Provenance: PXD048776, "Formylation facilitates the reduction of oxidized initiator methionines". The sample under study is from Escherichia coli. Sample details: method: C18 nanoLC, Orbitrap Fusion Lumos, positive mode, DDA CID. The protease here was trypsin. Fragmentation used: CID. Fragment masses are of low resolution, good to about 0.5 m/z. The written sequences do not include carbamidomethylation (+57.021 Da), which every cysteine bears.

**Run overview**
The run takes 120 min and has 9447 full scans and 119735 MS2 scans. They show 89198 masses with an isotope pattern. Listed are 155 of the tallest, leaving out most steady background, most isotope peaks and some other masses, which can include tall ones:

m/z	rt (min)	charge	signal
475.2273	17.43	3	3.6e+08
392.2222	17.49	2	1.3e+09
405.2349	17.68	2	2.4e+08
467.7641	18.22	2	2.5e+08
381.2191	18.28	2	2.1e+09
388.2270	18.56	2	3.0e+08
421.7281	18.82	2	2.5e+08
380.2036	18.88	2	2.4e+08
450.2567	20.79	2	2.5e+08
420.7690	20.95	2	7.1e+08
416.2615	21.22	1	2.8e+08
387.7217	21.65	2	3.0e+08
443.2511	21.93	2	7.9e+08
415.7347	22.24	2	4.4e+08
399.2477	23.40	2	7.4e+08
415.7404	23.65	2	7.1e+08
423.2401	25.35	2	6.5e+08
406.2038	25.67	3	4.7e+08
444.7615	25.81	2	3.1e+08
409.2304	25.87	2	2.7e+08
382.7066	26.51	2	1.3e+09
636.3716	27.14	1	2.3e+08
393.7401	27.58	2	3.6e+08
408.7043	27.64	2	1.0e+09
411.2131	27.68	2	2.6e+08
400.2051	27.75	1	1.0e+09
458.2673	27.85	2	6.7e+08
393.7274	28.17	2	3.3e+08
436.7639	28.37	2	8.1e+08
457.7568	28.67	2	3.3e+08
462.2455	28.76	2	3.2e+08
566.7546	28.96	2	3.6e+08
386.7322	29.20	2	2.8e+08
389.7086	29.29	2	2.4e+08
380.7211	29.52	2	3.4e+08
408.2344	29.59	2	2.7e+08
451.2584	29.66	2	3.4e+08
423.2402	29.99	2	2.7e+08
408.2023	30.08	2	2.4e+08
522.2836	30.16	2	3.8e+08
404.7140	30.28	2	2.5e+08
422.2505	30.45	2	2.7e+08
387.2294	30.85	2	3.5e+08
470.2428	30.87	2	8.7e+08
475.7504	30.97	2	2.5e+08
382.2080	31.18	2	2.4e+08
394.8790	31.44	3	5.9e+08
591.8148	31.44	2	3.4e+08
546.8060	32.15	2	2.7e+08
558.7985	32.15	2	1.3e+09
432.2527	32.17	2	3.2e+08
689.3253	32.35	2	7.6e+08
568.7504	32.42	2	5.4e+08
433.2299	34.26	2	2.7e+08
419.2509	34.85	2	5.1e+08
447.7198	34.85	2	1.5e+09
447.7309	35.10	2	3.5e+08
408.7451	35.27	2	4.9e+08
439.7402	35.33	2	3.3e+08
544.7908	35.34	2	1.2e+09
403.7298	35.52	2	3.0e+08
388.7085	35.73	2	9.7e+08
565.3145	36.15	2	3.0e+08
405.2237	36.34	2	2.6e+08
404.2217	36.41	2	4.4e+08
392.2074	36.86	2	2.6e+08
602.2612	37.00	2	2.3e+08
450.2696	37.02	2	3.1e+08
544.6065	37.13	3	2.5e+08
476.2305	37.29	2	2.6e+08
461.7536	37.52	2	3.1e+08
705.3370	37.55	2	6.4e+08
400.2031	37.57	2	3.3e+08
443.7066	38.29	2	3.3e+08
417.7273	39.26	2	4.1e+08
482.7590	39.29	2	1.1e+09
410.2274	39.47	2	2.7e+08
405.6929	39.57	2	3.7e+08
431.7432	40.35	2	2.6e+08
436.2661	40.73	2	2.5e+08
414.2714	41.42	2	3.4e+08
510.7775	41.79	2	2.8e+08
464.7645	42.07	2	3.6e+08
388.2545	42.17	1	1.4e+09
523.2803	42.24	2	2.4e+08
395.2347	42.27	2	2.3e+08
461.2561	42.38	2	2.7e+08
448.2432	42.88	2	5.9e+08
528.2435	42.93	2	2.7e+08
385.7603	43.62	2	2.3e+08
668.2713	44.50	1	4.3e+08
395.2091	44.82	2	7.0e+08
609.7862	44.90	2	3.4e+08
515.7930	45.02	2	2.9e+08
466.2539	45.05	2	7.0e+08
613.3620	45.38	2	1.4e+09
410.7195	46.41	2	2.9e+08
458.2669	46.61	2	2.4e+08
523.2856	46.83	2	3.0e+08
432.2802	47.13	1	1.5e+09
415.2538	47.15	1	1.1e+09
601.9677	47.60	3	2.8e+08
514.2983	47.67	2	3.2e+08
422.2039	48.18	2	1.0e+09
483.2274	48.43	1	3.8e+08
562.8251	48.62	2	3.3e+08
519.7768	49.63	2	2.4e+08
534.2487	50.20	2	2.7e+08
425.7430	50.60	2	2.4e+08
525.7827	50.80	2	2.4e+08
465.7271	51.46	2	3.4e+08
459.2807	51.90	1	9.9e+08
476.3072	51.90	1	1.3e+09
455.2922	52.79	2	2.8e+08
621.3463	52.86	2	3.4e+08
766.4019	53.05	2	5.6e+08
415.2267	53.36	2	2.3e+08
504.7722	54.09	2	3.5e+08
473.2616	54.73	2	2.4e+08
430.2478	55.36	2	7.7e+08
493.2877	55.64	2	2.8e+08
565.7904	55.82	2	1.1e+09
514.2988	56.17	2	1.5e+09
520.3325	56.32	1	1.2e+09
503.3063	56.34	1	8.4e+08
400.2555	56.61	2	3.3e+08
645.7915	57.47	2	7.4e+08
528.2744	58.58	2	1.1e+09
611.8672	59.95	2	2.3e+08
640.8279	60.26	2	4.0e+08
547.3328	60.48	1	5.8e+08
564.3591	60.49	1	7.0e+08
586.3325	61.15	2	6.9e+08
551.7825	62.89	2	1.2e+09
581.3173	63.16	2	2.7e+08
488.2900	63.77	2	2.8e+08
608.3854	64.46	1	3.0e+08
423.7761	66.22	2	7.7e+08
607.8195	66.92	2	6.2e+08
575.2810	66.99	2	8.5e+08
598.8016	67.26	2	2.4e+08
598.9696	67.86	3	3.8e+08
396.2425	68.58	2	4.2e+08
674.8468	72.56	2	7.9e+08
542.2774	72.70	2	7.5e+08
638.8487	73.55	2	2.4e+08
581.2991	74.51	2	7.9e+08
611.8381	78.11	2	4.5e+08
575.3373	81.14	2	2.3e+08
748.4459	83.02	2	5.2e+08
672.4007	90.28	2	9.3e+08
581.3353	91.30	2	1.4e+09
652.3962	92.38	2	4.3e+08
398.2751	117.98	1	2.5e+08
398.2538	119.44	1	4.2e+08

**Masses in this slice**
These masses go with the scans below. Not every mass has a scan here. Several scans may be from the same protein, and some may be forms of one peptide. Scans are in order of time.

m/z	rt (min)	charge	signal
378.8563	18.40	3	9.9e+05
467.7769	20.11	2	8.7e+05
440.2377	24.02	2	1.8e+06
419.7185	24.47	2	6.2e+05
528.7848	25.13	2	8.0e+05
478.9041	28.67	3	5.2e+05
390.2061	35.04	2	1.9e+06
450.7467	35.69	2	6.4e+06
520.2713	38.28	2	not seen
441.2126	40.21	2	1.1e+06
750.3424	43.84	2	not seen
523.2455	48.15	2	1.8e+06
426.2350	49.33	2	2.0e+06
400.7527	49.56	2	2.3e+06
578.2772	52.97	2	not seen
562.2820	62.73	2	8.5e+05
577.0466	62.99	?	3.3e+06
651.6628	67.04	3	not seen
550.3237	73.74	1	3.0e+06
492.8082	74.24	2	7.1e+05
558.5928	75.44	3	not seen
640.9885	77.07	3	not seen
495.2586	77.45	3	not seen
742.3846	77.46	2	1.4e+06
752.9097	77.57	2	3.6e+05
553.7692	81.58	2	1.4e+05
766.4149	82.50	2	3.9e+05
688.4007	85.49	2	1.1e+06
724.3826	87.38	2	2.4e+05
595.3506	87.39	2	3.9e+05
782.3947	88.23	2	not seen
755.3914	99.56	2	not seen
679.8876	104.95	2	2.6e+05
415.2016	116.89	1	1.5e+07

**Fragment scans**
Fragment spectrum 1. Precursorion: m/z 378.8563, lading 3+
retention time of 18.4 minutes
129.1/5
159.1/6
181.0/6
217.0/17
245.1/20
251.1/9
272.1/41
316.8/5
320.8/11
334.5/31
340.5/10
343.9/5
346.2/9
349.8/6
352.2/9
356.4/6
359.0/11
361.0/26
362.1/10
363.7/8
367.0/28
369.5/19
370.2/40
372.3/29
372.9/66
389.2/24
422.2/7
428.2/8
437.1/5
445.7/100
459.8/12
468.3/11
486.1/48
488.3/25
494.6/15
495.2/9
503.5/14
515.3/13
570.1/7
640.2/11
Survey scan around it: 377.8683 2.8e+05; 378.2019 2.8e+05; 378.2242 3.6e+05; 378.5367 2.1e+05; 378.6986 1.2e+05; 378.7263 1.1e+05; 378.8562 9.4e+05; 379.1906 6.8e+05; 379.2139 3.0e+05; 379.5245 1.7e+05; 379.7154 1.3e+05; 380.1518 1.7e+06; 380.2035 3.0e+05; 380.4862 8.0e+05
Fragment ions:
ion	m/z
y5+	640.2
y5++	320.8
y6++ +H	389.2
y7++ +L	445.7
b2+ +DE	245.1
b4+ +LH	495.2
b5++ +H	316.8
y1-H2O+	129.1
a2+	217.0
precursor-H2O+++	372.9
Suggested sequence: DELHHQVEK
Estimated probability: 0.98
Source protein: Succinate semialdehyde dehydrogenase [NAD(P)+] Sad (sad, P76149)

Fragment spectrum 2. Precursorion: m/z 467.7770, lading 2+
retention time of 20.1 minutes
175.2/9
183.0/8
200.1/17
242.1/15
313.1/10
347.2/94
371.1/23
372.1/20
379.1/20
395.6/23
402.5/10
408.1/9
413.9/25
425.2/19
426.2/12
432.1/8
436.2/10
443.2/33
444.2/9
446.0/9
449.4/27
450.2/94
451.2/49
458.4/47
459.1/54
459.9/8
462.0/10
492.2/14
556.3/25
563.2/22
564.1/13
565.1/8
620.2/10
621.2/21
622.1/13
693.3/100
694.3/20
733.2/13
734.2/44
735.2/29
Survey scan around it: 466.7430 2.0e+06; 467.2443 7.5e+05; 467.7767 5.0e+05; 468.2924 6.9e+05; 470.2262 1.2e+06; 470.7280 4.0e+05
Fragment ions:
ion	m/z
y3+ +PQK	372.1
y4+ +A	443.2
y5+ +I	556.3
y6+ +H	693.3
y6++	347.2
b2+ +LQ	242.1
b3+ +H	379.1
b4+ +I	492.2
b5+ +A	563.2
precursor-H2O++	459.1
y4+ isotope	444.2
y6+ isotope	694.3
Suggested sequence: LQHIAPQK
Estimated probability: 0.98
Source protein: Probable diguanylate cyclase DgcJ (dgcJ, P76237)

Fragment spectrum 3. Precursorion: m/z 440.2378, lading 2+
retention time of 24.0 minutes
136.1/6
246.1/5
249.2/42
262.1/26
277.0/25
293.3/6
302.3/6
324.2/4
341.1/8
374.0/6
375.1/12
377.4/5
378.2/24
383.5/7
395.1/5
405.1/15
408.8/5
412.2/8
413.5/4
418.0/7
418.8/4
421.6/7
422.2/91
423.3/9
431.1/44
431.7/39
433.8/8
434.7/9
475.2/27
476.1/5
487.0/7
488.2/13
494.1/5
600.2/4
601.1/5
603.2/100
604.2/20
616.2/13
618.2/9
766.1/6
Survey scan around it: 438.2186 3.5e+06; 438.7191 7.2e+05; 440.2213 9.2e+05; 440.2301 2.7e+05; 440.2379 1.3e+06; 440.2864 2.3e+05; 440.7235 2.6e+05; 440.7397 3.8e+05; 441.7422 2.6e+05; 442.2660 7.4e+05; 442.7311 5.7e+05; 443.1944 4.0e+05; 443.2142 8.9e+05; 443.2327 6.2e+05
Fragment ions:
ion	m/z
y2+ +SR	262.1
y4+ +NV	475.2
y5+ +Q	603.2
y5++	302.3
b2+ +LY	277.0
b3+ +Q	405.1
b5+ +NV	618.2
b5-H2O+	600.2
a2+	249.2
precursor-H2O++	431.1
Imm-Y	136.1
y4+ isotope	476.1
y5+ isotope	604.2
Suggested sequence: LYQNVSR
Estimated probability: 0.98
Source protein: Probable diguanylate cyclase DgcJ (dgcJ, P76237)

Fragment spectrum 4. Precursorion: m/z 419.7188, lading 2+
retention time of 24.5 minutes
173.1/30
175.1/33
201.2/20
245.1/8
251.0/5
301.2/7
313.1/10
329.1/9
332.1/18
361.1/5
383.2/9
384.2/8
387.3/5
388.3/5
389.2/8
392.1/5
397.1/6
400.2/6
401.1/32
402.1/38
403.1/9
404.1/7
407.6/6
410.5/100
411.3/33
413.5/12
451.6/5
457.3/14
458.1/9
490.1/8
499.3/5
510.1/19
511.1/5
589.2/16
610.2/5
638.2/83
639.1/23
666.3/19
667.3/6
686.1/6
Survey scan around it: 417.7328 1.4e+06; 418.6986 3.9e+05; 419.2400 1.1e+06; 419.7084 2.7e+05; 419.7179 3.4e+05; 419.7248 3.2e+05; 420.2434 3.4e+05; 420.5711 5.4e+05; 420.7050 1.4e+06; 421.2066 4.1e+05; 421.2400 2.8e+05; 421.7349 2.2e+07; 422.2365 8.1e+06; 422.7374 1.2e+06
Fragment ions:
ion	m/z
y5+	638.2
b2+ +SI	201.2
b4+ +AE	401.1
b4-H2O+	383.2
a2+	173.1
precursor-H2O++	410.5
y5+ isotope	639.1
Suggested sequence: SIAEYQK
Estimated probability: 0.60
Lower-ranked matches: other 0.40
Source protein: Sensor histidine kinase HprS (hprS, P76339), if the peptide is right

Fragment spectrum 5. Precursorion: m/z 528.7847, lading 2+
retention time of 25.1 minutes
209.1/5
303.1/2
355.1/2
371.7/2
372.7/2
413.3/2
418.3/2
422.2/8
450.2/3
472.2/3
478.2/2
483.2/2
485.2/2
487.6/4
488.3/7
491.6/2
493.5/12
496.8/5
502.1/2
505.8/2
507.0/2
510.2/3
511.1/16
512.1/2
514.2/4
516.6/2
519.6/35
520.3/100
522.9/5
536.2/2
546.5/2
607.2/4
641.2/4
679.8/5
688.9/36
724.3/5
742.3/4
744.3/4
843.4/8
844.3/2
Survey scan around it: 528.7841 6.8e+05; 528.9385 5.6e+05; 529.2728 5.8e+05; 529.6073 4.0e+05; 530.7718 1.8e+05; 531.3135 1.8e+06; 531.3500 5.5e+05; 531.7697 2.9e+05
Fragment ions:
ion	m/z
y5+	607.2
y6+ +H	744.3
b4+	450.2
a4+	422.2
precursor-H2O++	519.6
Suggested sequence: QALHATM(+15.99)LR
Estimated probability: 0.85
Lower-ranked matches: other 0.15
Source protein: Ribosomal large subunit pseudouridine synthase D (rluD, Q8X9F0)

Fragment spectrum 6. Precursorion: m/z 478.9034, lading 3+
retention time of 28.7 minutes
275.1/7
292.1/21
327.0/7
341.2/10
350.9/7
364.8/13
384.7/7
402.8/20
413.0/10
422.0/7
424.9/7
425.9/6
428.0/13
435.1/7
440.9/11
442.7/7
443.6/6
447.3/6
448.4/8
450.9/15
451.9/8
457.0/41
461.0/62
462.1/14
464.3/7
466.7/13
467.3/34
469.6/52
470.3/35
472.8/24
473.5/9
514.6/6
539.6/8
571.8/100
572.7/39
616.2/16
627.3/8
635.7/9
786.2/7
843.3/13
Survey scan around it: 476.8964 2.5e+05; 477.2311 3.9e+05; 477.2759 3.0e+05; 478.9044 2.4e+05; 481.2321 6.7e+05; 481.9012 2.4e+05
Fragment ions:
ion	m/z
y6++	350.9
y8++ +SI	450.9
y9++ +Q	514.6
y10++ +N	571.8
y11++ +Q	635.7
b2+ +YQ	292.1
b2-NH3+	275.1
precursor-H2O+++	472.8
Suggested sequence: YQNQSIAAHVM(+15.99)R isolated at M+1
Estimated probability: 0.60
Lower-ranked matches: other 0.40
Source protein: Probable diguanylate cyclase DgcJ (dgcJ, P76237), if the peptide is right

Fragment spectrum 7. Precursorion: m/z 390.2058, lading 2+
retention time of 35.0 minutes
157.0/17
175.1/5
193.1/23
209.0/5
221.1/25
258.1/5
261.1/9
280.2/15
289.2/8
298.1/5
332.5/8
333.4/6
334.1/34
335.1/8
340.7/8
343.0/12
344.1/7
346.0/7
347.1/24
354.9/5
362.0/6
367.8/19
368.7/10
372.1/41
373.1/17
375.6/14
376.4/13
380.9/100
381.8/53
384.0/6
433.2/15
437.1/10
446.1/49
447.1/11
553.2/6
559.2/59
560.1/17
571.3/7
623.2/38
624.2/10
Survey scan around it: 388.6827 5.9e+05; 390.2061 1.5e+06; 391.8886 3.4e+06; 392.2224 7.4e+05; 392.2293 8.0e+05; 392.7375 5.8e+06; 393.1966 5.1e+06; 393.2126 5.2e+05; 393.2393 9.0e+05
Fragment ions:
ion	m/z
y1+ +R	175.1
y3+ +DG	347.1
y4+ +V	446.1
y5+ +L	559.2
y5++	280.2
b2+ +GY	221.1
b3+ +L	334.1
b4+ +V	433.2
y1-H2O+	157.0
a2+	193.1
precursor-H2O++	380.9
y4+ isotope	447.1
y5+ isotope	560.1
Suggested sequence: GYLVDGR
Estimated probability: 0.95
Source protein: Mannosyl-D-glycerate transport/metabolism system repressor MngR (mngR, P13669)

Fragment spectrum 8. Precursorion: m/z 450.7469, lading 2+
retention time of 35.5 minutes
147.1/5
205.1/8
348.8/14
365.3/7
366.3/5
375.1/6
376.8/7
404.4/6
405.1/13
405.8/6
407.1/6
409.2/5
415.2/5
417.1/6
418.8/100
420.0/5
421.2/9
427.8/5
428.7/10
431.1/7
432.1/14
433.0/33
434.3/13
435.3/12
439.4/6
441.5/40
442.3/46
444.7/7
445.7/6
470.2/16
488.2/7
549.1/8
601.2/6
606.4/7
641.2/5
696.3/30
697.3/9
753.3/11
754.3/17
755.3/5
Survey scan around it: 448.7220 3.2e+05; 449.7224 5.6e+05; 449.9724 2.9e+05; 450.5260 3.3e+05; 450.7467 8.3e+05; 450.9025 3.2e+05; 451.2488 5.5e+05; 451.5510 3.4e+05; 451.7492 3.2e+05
Fragment ions:
ion	m/z
y1+ +K	147.1
y4+ +PII	470.2
y6+ +PE	696.3
y6++	348.8
y7+ +G	753.3
b2+ +M(+15.99)G	205.1
b4+ +PE	431.1
b6+ +PI	641.2
b7+ +I	754.3
precursor-H2O++	441.5
y6+ isotope	697.3
b7+ isotope	755.3
Suggested sequence: M(+15.99)GPEPIIK
Estimated probability: 0.98
Source protein: Fumarate reductase subunit C (frdC, P0A8Q2)

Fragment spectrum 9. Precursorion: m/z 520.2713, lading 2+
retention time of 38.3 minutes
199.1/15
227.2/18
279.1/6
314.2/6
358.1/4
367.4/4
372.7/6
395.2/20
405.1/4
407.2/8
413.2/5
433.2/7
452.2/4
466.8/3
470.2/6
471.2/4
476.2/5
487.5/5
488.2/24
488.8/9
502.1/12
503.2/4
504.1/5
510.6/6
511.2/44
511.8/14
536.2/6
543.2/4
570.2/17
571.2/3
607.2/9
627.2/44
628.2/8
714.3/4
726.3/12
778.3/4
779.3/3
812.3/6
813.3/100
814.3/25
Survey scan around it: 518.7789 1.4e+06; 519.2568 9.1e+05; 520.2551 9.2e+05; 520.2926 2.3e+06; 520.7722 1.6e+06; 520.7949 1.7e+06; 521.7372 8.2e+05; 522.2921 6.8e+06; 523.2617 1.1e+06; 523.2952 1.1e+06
Fragment ions:
ion	m/z
y4+	536.2
y5+ +A	607.2
y6++ +H	372.7
b4+	433.2
b5+ +A	504.1
y6-H2O+	726.3
b3-NH3+	279.1
a4+	405.1
a5+	476.2
precursor-H2O++	511.2
Suggested sequence: (-17.03)-QALHATM(+15.99)LR
Estimated probability: 0.90
Source protein: Ribosomal large subunit pseudouridine synthase D (rluD, Q8X9F0)

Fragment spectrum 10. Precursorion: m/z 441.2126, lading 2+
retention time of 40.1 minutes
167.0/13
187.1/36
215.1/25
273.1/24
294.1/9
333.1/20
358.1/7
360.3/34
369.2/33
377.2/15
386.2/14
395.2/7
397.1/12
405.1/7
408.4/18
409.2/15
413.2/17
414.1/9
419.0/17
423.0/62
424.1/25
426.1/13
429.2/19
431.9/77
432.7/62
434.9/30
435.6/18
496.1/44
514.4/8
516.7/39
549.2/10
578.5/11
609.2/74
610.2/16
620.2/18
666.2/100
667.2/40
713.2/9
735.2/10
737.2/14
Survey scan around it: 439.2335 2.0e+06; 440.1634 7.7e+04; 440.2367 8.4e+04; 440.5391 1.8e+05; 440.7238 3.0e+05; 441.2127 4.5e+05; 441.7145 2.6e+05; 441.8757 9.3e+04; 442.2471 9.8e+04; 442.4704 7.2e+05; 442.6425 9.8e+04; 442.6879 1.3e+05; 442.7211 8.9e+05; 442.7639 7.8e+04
Fragment ions:
ion	m/z
y2+ +WK	333.1
y3+ +M(+31.99)	496.1
y4+ +I	609.2
y5+ +Q	737.2
y5++	369.2
b3+ +SGQ	273.1
b4+ +I	386.2
b5+ +M(+31.99)	549.2
b6+ +W	735.2
a4+	358.1
precursor-H2O++	431.9
y4+ isotope	610.2
Suggested sequence: SGQIM(+31.99)WK
Estimated probability: 0.90
Source protein: Outer membrane protein assembly factor BamB (bamB, P77774)

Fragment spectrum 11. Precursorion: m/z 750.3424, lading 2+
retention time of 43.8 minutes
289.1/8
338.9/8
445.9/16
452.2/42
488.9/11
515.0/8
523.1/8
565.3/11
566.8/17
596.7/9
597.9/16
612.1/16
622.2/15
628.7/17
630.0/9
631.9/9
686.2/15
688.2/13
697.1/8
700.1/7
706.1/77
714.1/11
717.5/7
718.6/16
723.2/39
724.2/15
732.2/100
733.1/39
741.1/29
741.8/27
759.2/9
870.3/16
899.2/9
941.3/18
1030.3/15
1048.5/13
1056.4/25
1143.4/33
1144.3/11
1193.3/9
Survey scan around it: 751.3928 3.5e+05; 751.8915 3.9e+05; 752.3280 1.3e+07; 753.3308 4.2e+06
Fragment ions:
ion	m/z
y2+ +NR	289.1
y3+ +Y	452.2
y4+ +L	565.3
y5+ +G	622.2
y6+ +T	723.2
y7+ +M(+15.99)	870.3
y8+ +A	941.3
y9+ +D	1056.4
y10+ +S	1143.4
y11++ +I	628.7
b10+	1048.5
b6-H2O+	612.1
b7-H2O+	759.2
b10-H2O+	1030.3
b11-H2O+	1193.3
precursor-H2O++	741.1
y6+ isotope	724.2
y10+ isotope	1144.3
Suggested sequence: ENISDAM(+15.99)TGLYNR
Estimated probability: 0.99
Source protein: Probable diguanylate cyclase DgcJ (dgcJ, P76237)

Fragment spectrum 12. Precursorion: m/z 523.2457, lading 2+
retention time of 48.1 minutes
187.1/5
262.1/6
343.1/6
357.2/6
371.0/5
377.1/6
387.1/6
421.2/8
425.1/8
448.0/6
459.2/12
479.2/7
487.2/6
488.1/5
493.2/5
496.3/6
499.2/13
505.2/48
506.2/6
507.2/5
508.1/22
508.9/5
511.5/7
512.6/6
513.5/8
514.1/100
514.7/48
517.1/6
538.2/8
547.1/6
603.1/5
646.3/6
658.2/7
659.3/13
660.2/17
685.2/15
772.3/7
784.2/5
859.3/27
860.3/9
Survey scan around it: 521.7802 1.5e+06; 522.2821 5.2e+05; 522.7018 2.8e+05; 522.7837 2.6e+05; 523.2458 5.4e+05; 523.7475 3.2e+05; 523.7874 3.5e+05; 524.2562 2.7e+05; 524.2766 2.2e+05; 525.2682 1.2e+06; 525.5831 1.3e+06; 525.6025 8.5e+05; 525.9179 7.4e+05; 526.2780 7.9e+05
Fragment ions:
ion	m/z
y2+ +DK	262.1
y3+ +Y	425.1
y4+ +L	538.2
y5+ +F	685.2
y6+ +S	772.3
y7+ +S	859.3
b2+ +AD	187.1
b5+ +SSF	508.1
b7+ +LY	784.2
y7-H2O++	421.2
precursor-H2O++	514.1
b5+ isotope	508.9
y7+ isotope	860.3
Suggested sequence: ADSSFLYDK
Estimated probability: 0.99
Source protein: Probable diguanylate cyclase DgcJ (dgcJ, P76237)

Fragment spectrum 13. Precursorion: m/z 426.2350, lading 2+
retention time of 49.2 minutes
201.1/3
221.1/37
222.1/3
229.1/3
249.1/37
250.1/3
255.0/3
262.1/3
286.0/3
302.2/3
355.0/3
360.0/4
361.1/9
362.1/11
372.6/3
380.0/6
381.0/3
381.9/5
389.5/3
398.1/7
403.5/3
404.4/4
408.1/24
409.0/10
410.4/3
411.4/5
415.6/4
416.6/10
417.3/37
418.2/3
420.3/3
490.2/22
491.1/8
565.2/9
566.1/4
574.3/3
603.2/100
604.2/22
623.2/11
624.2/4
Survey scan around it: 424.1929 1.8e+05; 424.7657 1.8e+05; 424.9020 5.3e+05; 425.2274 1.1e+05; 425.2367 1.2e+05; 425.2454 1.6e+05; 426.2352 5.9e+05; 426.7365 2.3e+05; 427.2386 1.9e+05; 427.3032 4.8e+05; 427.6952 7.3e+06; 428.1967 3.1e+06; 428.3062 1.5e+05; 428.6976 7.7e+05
Fragment ions:
ion	m/z
y2+ +SR	262.1
y3+ +V	361.1
y4+ +E	490.2
y5+ +L	603.2
b2+ +TF	249.1
b3+ +L	362.1
a2+	221.1
precursor-H2O++	417.3
y5+ isotope	604.2
Suggested sequence: TFLEVSR
Estimated probability: 0.98
Source protein: HTH-type transcriptional regulator HdfR (hdfR, Q8XAW1)

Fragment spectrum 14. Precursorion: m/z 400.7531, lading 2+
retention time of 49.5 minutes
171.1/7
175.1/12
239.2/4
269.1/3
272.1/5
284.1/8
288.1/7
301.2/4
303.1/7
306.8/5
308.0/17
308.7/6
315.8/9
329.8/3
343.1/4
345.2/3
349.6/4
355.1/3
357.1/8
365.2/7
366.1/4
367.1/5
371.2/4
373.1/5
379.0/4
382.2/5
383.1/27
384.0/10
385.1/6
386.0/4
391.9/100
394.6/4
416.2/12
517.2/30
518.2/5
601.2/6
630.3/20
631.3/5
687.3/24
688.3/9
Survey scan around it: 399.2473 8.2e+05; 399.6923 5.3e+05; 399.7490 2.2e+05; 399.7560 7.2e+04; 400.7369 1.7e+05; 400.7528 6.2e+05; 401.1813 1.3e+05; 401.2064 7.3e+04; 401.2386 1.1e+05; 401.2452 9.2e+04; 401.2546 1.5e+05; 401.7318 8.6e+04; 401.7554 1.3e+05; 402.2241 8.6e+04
Fragment ions:
ion	m/z
y1+ +R	175.1
y2+ +Q	303.1
y3+ +L	416.2
y4+ +T	517.2
y5+ +L	630.3
y5++	315.8
y6+ +G	687.3
b2+ +IG	171.1
b3+ +L	284.1
b4+ +T	385.1
b4-H2O+	367.1
precursor-H2O++	391.9
y4+ isotope	518.2
y5+ isotope	631.3
y6+ isotope	688.3
Suggested sequence: IGLTLQR
Estimated probability: 0.99
Source protein: D-serine transporter DsdX (dsdX, P08555)

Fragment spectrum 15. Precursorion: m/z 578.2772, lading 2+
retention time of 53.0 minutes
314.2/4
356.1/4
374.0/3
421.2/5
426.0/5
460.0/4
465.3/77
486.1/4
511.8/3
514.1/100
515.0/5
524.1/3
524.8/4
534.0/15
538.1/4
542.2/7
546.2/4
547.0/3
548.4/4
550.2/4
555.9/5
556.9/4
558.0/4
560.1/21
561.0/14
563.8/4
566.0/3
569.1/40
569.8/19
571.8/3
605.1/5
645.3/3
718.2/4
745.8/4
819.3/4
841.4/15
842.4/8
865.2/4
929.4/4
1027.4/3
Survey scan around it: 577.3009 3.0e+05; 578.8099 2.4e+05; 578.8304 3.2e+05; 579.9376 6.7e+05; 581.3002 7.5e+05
Fragment ions: none made
Suggested sequence: unknown

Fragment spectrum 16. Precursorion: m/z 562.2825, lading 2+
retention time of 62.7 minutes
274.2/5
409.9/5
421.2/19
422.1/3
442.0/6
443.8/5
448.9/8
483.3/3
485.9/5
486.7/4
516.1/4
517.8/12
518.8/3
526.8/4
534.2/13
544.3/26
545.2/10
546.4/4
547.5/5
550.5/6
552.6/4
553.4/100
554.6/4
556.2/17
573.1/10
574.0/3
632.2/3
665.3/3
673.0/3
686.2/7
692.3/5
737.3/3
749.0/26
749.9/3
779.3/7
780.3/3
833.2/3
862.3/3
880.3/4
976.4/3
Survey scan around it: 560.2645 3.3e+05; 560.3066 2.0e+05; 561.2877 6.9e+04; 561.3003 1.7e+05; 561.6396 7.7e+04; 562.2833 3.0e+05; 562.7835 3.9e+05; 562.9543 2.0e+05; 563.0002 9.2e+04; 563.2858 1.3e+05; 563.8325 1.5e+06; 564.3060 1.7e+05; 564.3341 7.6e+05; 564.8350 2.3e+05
Fragment ions:
ion	m/z
y2+ +VR	274.2
y3+ +F	421.2
y4+ +L	534.2
y5+ +M	665.3
y6+ +N	779.3
y7+ +T	880.3
y7-H2O+	862.3
b4-NH3+	442.0
b5-NH3+	573.1
b6-NH3+	686.2
b7-NH3+	833.2
precursor-H2O++	553.4
y3+ isotope	422.1
b5-NH3+ isotope	574.0
y6+ isotope	780.3
Suggested sequence: QDTNMLFVR
Estimated probability: 0.99
Source protein: Low specificity L-threonine aldolase (ltaE, P75823)

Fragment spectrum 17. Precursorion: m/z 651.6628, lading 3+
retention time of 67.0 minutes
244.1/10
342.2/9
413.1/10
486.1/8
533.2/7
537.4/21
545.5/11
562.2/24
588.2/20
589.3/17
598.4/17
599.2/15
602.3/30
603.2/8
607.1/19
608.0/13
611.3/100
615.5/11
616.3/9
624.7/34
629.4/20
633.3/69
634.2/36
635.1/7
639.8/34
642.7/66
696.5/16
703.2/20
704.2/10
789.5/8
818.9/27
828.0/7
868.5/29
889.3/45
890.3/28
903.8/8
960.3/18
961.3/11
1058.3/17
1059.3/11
Fragment ions:
ion	m/z
y4+	562.2
y5+ +A	633.3
y15++	828.0
b5+	533.2
b12++	611.3
b14++ +VA	696.5
b15++ +W	789.5
b17++ +QT	903.8
y15-H2O++	818.9
y16-H2O++	868.5
b12-H2O++	602.3
y5+ isotope	634.2
Suggested sequence: AQVYALNTSDGTVAWQTK
Estimated probability: 0.90
Source protein: Outer membrane protein assembly factor BamB (bamB, P77774)

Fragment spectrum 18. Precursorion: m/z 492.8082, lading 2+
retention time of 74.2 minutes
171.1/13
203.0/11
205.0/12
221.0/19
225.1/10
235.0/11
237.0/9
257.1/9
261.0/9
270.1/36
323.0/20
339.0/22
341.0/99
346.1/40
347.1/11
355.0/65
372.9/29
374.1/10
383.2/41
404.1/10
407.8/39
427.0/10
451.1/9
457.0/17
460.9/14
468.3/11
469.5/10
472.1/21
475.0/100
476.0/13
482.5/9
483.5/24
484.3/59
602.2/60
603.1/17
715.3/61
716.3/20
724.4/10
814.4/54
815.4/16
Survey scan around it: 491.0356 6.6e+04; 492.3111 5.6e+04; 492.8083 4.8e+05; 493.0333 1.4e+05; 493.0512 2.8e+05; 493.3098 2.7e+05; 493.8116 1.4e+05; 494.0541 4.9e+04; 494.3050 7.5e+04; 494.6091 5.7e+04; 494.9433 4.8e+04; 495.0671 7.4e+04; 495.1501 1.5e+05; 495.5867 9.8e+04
Fragment ions:
ion	m/z
y2+ +NK	261.0
y5+ +LDI	602.2
y6+ +L	715.3
y7+ +V	814.4
y7++	407.8
b2+ +GI	171.1
b3+ +V	270.1
b4+ +L	383.2
b7+ +LDI	724.4
a5+	468.3
y5+ isotope	603.1
y6+ isotope	716.3
y7+ isotope	815.4
Suggested sequence: GIVLLDINK
Estimated probability: 0.98
Source protein: Probable diguanylate cyclase DgcJ (dgcJ, P76237)

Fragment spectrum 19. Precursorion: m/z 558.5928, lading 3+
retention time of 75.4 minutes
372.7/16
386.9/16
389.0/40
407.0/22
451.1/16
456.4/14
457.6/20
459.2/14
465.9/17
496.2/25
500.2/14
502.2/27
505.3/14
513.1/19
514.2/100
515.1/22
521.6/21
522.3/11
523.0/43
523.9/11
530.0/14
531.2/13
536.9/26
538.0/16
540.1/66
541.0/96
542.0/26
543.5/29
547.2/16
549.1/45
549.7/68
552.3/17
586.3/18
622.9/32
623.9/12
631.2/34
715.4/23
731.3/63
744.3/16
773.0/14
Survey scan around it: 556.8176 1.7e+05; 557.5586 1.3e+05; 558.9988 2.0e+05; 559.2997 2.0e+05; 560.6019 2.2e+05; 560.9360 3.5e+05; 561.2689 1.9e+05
Fragment ions: none made
Suggested sequence: no reliable match

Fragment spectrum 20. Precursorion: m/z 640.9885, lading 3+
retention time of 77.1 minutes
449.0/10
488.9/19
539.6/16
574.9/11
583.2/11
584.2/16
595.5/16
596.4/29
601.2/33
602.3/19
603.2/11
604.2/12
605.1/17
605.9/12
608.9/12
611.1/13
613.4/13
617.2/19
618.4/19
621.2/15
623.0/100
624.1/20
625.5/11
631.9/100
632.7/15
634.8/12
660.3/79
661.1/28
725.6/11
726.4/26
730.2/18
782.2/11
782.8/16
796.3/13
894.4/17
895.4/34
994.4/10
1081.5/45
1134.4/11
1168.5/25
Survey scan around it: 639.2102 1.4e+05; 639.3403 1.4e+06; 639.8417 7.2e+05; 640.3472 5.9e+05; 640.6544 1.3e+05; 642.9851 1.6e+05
Fragment ions:
ion	m/z
y4+	617.2
y10++	660.3
y11++ +M	725.6
y12++ +L	782.2
b6+	601.2
b6-H2O+	583.2
y9++ or b11++	595.5
y5+ or b7+	730.2
precursor-H2O+++	634.8
Suggested sequence: VSAVLMEQGQM(+15.99)IWQQR isolated at M+1
Estimated probability: 0.60
Lower-ranked matches: other 0.40
Source protein: Outer membrane protein assembly factor BamB (bamB, P77774), if the peptide is right

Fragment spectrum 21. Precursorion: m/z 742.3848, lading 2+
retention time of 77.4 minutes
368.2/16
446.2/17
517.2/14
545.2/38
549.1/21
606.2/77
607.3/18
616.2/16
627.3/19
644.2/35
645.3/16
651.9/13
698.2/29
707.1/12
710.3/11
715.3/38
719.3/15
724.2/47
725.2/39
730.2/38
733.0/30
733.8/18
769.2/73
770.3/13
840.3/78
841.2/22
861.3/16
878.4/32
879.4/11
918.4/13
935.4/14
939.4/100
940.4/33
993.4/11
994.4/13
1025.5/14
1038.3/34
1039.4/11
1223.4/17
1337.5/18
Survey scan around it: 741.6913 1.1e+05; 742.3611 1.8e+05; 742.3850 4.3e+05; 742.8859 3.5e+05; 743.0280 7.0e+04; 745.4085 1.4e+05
Fragment ions:
ion	m/z
y4+	549.1
y5+ +G	606.2
y6+ +Y	769.2
y7+ +A	840.3
y8+ +V	939.4
y9+ +V	1038.3
y11+ +NA	1223.4
b4+	446.2
b5+ +V	545.2
b6+ +V	644.2
b7+ +A	715.3
b8+ +Y	878.4
b9+ +G	935.4
b12+ +CEL	1337.5
b6-NH3+	627.3
b8-NH3+	861.3
b9-NH3+	918.4
a5+	517.2
precursor-H2O++	733.0
y5+ isotope	607.3
b6+ isotope	645.3
y6+ isotope	770.3
y7+ isotope	841.2
b8+ isotope	879.4
y8+ isotope	940.4
y9+ isotope	1039.4
Suggested sequence: IFNAVVAYGCELK
Estimated probability: 0.99
Source protein: Low specificity L-threonine aldolase (ltaE, P75823)

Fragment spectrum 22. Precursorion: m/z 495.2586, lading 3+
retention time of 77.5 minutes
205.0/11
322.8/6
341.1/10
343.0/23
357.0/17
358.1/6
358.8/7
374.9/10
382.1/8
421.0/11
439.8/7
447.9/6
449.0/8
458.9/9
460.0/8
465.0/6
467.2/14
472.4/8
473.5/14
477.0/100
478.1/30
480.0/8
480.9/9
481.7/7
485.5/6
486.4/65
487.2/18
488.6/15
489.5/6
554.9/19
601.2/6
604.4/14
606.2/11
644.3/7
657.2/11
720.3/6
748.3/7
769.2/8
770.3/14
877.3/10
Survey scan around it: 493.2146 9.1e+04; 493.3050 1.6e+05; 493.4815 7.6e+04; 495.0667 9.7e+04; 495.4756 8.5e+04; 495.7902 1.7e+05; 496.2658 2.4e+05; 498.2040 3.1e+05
Same neutral mass as scan 21, in a different charge state and at about the same time. The peaks in common include that scan's b6+, y5+ and y6+.
Fragment ions:
ion	m/z
y5+	606.2
y6+ +Y	769.2
y7++ +A	421.0
b6+	644.3
b6++	322.8
b8++ +AY	439.8
Suggested sequence: IFNAVVAYGCELK
Estimated probability: 0.90
Source protein: Low specificity L-threonine aldolase (ltaE, P75823)

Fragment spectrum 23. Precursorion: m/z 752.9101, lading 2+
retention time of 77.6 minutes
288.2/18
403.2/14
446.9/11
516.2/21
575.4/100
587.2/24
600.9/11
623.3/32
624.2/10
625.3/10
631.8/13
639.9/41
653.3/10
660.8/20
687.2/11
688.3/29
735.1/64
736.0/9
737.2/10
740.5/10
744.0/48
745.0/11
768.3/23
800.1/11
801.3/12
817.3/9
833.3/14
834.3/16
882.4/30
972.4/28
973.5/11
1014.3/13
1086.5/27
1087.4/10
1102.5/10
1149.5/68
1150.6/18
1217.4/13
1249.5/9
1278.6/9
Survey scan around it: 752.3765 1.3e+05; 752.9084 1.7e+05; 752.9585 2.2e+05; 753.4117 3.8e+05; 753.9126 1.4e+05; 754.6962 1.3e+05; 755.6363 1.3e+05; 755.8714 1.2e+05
Fragment ions:
ion	m/z
y2+ +LR	288.2
y3+ +D	403.2
y4+ +L	516.2
y5+ +A	587.2
y6+ +T	688.3
y7+ +L	801.3
y9+ +GN	972.4
y10+ +N	1086.5
y11+ +Y	1249.5
y11++	625.3
y12++ +A	660.8
b8+	817.3
b11+ +TAL	1102.5
b12+ +D	1217.4
b7-NH3+	687.2
precursor-H2O++	744.0
y9+ isotope	973.5
y10+ isotope	1087.4
Suggested sequence: ALAYNGNLTALDLR
Estimated probability: 0.99
Source protein: Outer membrane protein assembly factor BamB (bamB, P77774)

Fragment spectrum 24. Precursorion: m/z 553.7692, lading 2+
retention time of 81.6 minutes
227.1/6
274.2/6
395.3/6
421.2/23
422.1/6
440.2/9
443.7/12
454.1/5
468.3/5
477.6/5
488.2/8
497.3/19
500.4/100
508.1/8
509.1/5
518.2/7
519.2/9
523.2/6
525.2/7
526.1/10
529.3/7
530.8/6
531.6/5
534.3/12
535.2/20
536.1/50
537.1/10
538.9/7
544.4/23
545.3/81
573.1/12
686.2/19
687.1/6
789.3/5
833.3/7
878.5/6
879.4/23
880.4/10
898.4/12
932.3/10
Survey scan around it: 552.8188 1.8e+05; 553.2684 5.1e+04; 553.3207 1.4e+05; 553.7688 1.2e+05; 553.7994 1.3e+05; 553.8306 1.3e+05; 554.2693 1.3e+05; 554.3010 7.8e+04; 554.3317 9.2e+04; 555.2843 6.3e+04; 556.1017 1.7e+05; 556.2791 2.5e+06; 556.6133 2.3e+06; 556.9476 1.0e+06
Relative to scan 16, this peptide measures about 17.03 Da lighter. Shared peaks include that scan's y2+, y3+, y4+ and y7+.
Fragment ions:
ion	m/z
y2+ +VR	274.2
y3+ +F	421.2
y4+ +L	534.3
y7+ +TNM	880.4
b5+	573.1
b6+ +L	686.2
b7+ +F	833.3
b8+ +V	932.3
y3+ isotope	422.1
b6+ isotope	687.1
Suggested sequence: (-17.03)-QDTNMLFVR
Estimated probability: 0.95
Source protein: Low specificity L-threonine aldolase (ltaE, P75823)

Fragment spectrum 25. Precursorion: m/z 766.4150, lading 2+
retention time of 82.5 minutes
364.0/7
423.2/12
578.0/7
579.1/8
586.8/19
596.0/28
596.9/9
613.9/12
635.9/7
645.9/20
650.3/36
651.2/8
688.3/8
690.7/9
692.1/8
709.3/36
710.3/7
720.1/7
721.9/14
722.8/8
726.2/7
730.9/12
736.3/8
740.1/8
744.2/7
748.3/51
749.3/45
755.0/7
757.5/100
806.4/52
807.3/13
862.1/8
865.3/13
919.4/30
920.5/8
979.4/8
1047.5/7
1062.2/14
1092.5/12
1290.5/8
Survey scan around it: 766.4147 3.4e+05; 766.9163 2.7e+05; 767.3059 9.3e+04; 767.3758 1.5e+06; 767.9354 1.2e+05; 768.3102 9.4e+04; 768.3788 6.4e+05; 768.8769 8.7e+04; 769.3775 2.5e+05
Fragment ions:
ion	m/z
y3+ +FTR	423.2
y5+ +NL	650.3
y7+ +GV	806.4
y8+ +L	919.4
y9+ +Q	1047.5
y11+ +EN	1290.5
y11++	645.9
b6+	726.2
b6-NH3+	709.3
b8-NH3+	865.3
b9-NH3+	979.4
b10-NH3+	1092.5
precursor-H2O++	757.5
y5+ isotope	651.2
b6-NH3+ isotope	710.3
y7+ isotope	807.3
y8+ isotope	920.5
Suggested sequence: QLENQLGVNLFTR
Estimated probability: 0.99
Source protein: HTH-type transcriptional regulator HdfR (hdfR, Q8XAW1)

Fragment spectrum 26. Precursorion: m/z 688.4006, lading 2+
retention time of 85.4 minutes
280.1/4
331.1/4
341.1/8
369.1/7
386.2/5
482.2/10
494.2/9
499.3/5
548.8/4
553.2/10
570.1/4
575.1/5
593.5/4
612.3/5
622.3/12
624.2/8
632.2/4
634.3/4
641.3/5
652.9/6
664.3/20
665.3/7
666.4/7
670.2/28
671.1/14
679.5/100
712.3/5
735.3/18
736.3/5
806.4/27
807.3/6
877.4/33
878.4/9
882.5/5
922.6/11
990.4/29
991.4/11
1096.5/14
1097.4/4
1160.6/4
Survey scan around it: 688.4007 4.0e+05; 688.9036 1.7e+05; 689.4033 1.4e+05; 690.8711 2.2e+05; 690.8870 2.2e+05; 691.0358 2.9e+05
Fragment ions:
ion	m/z
y3+ +ALK	331.1
y4+ +Y	494.2
y6+ +GI	664.3
y7+ +A	735.3
y8+ +A	806.4
y9+ +A	877.4
y10+ +L	990.4
y12+ +GI	1160.6
b4+	386.2
b5+ +L	499.3
b7+ +AA	641.3
b8+ +A	712.3
b10+ +GI	882.5
b4-NH3+	369.1
b5-NH3+	482.2
b6-NH3+	553.2
b7-NH3+	624.2
precursor-H2O++	679.5
y6+ isotope	665.3
y7+ isotope	736.3
y8+ isotope	807.3
y9+ isotope	878.4
y10+ isotope	991.4
Suggested sequence: QSGILAAAGIYALK
Estimated probability: 0.99
Source protein: Low specificity L-threonine aldolase (ltaE, P75823)

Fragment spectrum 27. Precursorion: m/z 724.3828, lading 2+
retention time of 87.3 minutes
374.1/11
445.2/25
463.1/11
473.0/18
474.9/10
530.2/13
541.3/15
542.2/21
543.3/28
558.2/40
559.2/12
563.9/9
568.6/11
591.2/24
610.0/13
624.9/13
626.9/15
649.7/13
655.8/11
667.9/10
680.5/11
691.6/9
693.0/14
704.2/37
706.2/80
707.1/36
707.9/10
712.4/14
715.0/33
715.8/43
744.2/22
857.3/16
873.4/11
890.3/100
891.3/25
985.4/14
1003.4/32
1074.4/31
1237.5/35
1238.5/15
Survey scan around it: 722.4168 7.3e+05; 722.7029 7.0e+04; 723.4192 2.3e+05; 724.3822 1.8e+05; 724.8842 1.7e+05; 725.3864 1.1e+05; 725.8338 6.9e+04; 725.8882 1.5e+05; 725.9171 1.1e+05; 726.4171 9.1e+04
Fragment ions:
ion	m/z
y4+	463.1
y5+ +Q	591.2
y6+ +L	704.2
y7+ +W	890.3
y8+ +I	1003.4
y9+ +A	1074.4
y10+ +Y	1237.5
b3+ +PLY	374.1
b4+ +A	445.2
b5+ +I	558.2
b6+ +W	744.2
b7+ +L	857.3
y7-NH3+	873.4
a5+	530.2
b8+ or y8-H2O+	985.4
precursor-H2O++	715.0
b5+ isotope	559.2
y7+ isotope	891.3
y10+ isotope	1238.5
Suggested sequence: PLYAIWLQNSDK
Estimated probability: 0.99
Source protein: HTH-type transcriptional regulator HdfR (hdfR, Q8XAW1)

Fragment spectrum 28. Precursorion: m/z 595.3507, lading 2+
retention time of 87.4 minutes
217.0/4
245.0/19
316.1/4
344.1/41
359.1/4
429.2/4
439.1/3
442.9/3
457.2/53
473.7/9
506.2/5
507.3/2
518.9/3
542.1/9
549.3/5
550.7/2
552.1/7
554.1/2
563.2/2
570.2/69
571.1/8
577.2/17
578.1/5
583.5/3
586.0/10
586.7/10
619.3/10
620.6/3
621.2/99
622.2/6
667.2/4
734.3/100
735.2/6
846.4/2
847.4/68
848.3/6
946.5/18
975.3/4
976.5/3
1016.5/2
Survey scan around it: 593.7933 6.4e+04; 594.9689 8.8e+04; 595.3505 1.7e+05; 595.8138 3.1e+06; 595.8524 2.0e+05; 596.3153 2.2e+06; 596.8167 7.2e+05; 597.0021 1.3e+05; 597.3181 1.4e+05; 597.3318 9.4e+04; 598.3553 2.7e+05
Fragment ions:
ion	m/z
y3+ +LAR	359.1
y4+ +F	506.2
y5+ +L	619.3
y7+ +NI	846.4
y8+ +E	975.3
b3+ +LTE	344.1
b5-NH3+	554.1
b6-NH3+	667.2
a3+	316.1
precursor-H2O++	586.0
y4+ isotope	507.3
y8+ isotope	976.5
Suggested sequence: LTENILFLAR
Estimated probability: 0.90
Source protein: Sensor histidine kinase HprS (hprS, P76339)

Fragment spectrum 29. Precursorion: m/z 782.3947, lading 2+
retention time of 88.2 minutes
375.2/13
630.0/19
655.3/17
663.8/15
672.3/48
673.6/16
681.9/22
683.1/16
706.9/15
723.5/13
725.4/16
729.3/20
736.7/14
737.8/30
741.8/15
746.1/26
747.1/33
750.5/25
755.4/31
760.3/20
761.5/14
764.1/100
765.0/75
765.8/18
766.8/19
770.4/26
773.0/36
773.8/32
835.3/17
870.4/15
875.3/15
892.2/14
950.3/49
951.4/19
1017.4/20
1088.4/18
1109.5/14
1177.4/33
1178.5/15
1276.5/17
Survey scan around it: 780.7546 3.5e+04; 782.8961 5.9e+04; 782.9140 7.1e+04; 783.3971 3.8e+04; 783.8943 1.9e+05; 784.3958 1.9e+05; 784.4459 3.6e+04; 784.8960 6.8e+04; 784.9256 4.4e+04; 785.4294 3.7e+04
Fragment ions:
ion	m/z
y3+ +SLR	375.2
y6+ +PSL	672.3
y7+ +M(+31.99)	835.3
y8+ +D	950.3
y10+ +NL	1177.4
b6+	729.3
b7+ +M(+31.99)	892.2
y6-NH3+	655.3
b7-NH3+	875.3
b11+ or y11+	1276.5
precursor-H2O++	773.0
y8+ isotope	951.4
y10+ isotope	1178.5
Suggested sequence: WTVNLDM(+31.99)PSLSLR
Estimated probability: 0.90
Source protein: Outer membrane protein assembly factor BamB (bamB, P77774)

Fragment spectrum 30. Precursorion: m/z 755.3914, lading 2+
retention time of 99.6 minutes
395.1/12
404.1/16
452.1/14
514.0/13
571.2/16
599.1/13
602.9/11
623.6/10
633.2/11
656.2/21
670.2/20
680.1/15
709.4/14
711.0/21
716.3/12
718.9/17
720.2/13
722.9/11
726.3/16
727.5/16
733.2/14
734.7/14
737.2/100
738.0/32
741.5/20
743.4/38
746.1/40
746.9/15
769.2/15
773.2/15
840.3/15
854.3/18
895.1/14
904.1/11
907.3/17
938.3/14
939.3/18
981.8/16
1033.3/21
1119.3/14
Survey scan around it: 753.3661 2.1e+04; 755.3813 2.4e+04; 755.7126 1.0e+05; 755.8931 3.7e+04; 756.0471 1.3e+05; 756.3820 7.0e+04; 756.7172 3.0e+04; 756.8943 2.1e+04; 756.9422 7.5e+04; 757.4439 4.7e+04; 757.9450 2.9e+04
Fragment ions:
ion	m/z
y6+	769.2
y7+ +A	840.3
y8+ +V	939.3
b5+	571.2
b6+ +V	670.2
precursor-H2O++	746.1
Suggested sequence: (+26.02)-IFNAVVAYGCELK
Estimated probability: 0.40
Lower-ranked matches: other 0.60
Source protein: Low specificity L-threonine aldolase (ltaE, P75823), if the peptide is right

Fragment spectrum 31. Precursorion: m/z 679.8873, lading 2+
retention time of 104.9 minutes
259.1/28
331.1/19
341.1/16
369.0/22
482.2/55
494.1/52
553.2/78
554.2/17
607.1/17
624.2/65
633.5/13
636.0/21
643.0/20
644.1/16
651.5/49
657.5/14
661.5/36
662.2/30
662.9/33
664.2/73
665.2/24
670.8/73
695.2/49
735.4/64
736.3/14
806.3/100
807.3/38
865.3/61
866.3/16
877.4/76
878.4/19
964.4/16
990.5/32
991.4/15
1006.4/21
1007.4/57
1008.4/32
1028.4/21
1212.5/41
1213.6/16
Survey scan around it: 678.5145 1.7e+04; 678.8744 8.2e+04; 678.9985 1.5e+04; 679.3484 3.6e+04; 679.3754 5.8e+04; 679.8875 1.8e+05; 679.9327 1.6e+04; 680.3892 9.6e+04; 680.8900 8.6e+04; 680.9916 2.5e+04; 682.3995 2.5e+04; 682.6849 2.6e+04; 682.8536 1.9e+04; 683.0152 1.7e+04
Compared with scan 26, this peptide measures about 17.03 Da lighter. Shared peaks include scan 26's y3+, y4+, y6+, y7+, y8+, y9+ and y10+. Moved by the same mass: that scan's b4+ to 369.0, b5+ to 482.2, b8+ to 695.2, b10+ to 865.3.
Fragment ions:
ion	m/z
y3+ +ALK	331.1
y4+ +Y	494.1
y6+ +GI	664.2
y7+ +A	735.4
y8+ +A	806.3
y9+ +A	877.4
y10+ +L	990.5
b4+	369.0
b5+ +L	482.2
b6+ +A	553.2
b8+ +AA	695.2
b10+ +GI	865.3
b11+ +Y	1028.4
b13+ +AL	1212.5
a4+	341.1
y5+ or b7-NH3+	607.1
b7+ or y13++	624.2
precursor-H2O++	670.8
b6+ isotope	554.2
y6+ isotope	665.2
y7+ isotope	736.3
y8+ isotope	807.3
b10+ isotope	866.3
y9+ isotope	878.4
y10+ isotope	991.4
b13+ isotope	1213.6
Suggested sequence: (-17.03)-QSGILAAAGIYALK
Estimated probability: 0.99
Source protein: Low specificity L-threonine aldolase (ltaE, P75823)

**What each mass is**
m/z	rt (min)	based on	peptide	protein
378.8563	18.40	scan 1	DELHHQVEK	sad
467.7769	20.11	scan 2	LQHIAPQK	dgcJ
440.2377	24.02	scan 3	LYQNVSR	dgcJ
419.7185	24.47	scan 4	SIAEYQK (uncertain)	hprS, if the peptide is right
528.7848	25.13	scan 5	QALHATM(+15.99)LR	rluD
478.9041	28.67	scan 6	YQNQSIAAHVM(+15.99)R isolated at M+1 (uncertain)	dgcJ, if the peptide is right
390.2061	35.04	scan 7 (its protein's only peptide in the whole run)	GYLVDGR	mngR (rests on one peptide)
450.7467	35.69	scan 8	M(+15.99)GPEPIIK	frdC
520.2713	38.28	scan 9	(-17.03)-QALHATM(+15.99)LR	rluD
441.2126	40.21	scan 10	SGQIM(+31.99)WK	bamB
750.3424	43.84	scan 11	ENISDAM(+15.99)TGLYNR	dgcJ
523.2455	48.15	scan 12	ADSSFLYDK	dgcJ
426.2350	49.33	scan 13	TFLEVSR	hdfR
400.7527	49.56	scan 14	IGLTLQR	dsdX
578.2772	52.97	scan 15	not assigned	-
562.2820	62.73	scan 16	QDTNMLFVR	ltaE
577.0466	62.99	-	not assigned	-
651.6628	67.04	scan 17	AQVYALNTSDGTVAWQTK	bamB
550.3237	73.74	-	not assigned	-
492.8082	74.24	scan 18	GIVLLDINK	dgcJ
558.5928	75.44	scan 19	not assigned	-
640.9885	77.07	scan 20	VSAVLMEQGQM(+15.99)IWQQR isolated at M+1 (uncertain)	bamB, if the peptide is right
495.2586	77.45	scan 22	IFNAVVAYGCELK	ltaE
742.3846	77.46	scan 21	IFNAVVAYGCELK	ltaE
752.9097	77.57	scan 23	ALAYNGNLTALDLR	bamB
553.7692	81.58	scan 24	(-17.03)-QDTNMLFVR	ltaE
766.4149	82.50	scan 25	QLENQLGVNLFTR	hdfR
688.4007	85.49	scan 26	QSGILAAAGIYALK	ltaE
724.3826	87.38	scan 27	PLYAIWLQNSDK	hdfR
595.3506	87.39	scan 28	LTENILFLAR	hprS
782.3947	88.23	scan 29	WTVNLDM(+31.99)PSLSLR	bamB
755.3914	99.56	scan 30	(+26.02)-IFNAVVAYGCELK (only a guess)	ltaE, if the peptide is right
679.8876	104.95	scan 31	(-17.03)-QSGILAAAGIYALK	ltaE
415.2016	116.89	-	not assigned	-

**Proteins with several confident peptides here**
- Scans 2, 3, 11, 12 and 18: 5 peptides of Probable diguanylate cyclase DgcJ (dgcJ, P76237). These scans cover residues 46-54, 234-242, 336-355 and 450-457 of its 496 residues. Scan 6 may belong here too.
- Scans 10, 17, 23 and 29: 4 peptides of Outer membrane protein assembly factor BamB (bamB, P77774). These scans cover residues 129-146, 183-195 and 260-280 of its 392 residues. Scan 20 may belong here too.
- Scans 13, 25 and 27: 3 peptides of HTH-type transcriptional regulator HdfR (hdfR, Q8XAW1). These scans cover residues 8-14, 38-50 and 251-262 of its 279 residues.
- Scans 16, 21, 22, 24, 26 and 31: 3 peptides of Low specificity L-threonine aldolase (ltaE, P75823). These scans cover residues 170-182, 230-243 and 273-281 of its 333 residues. Scan 30 may belong here too.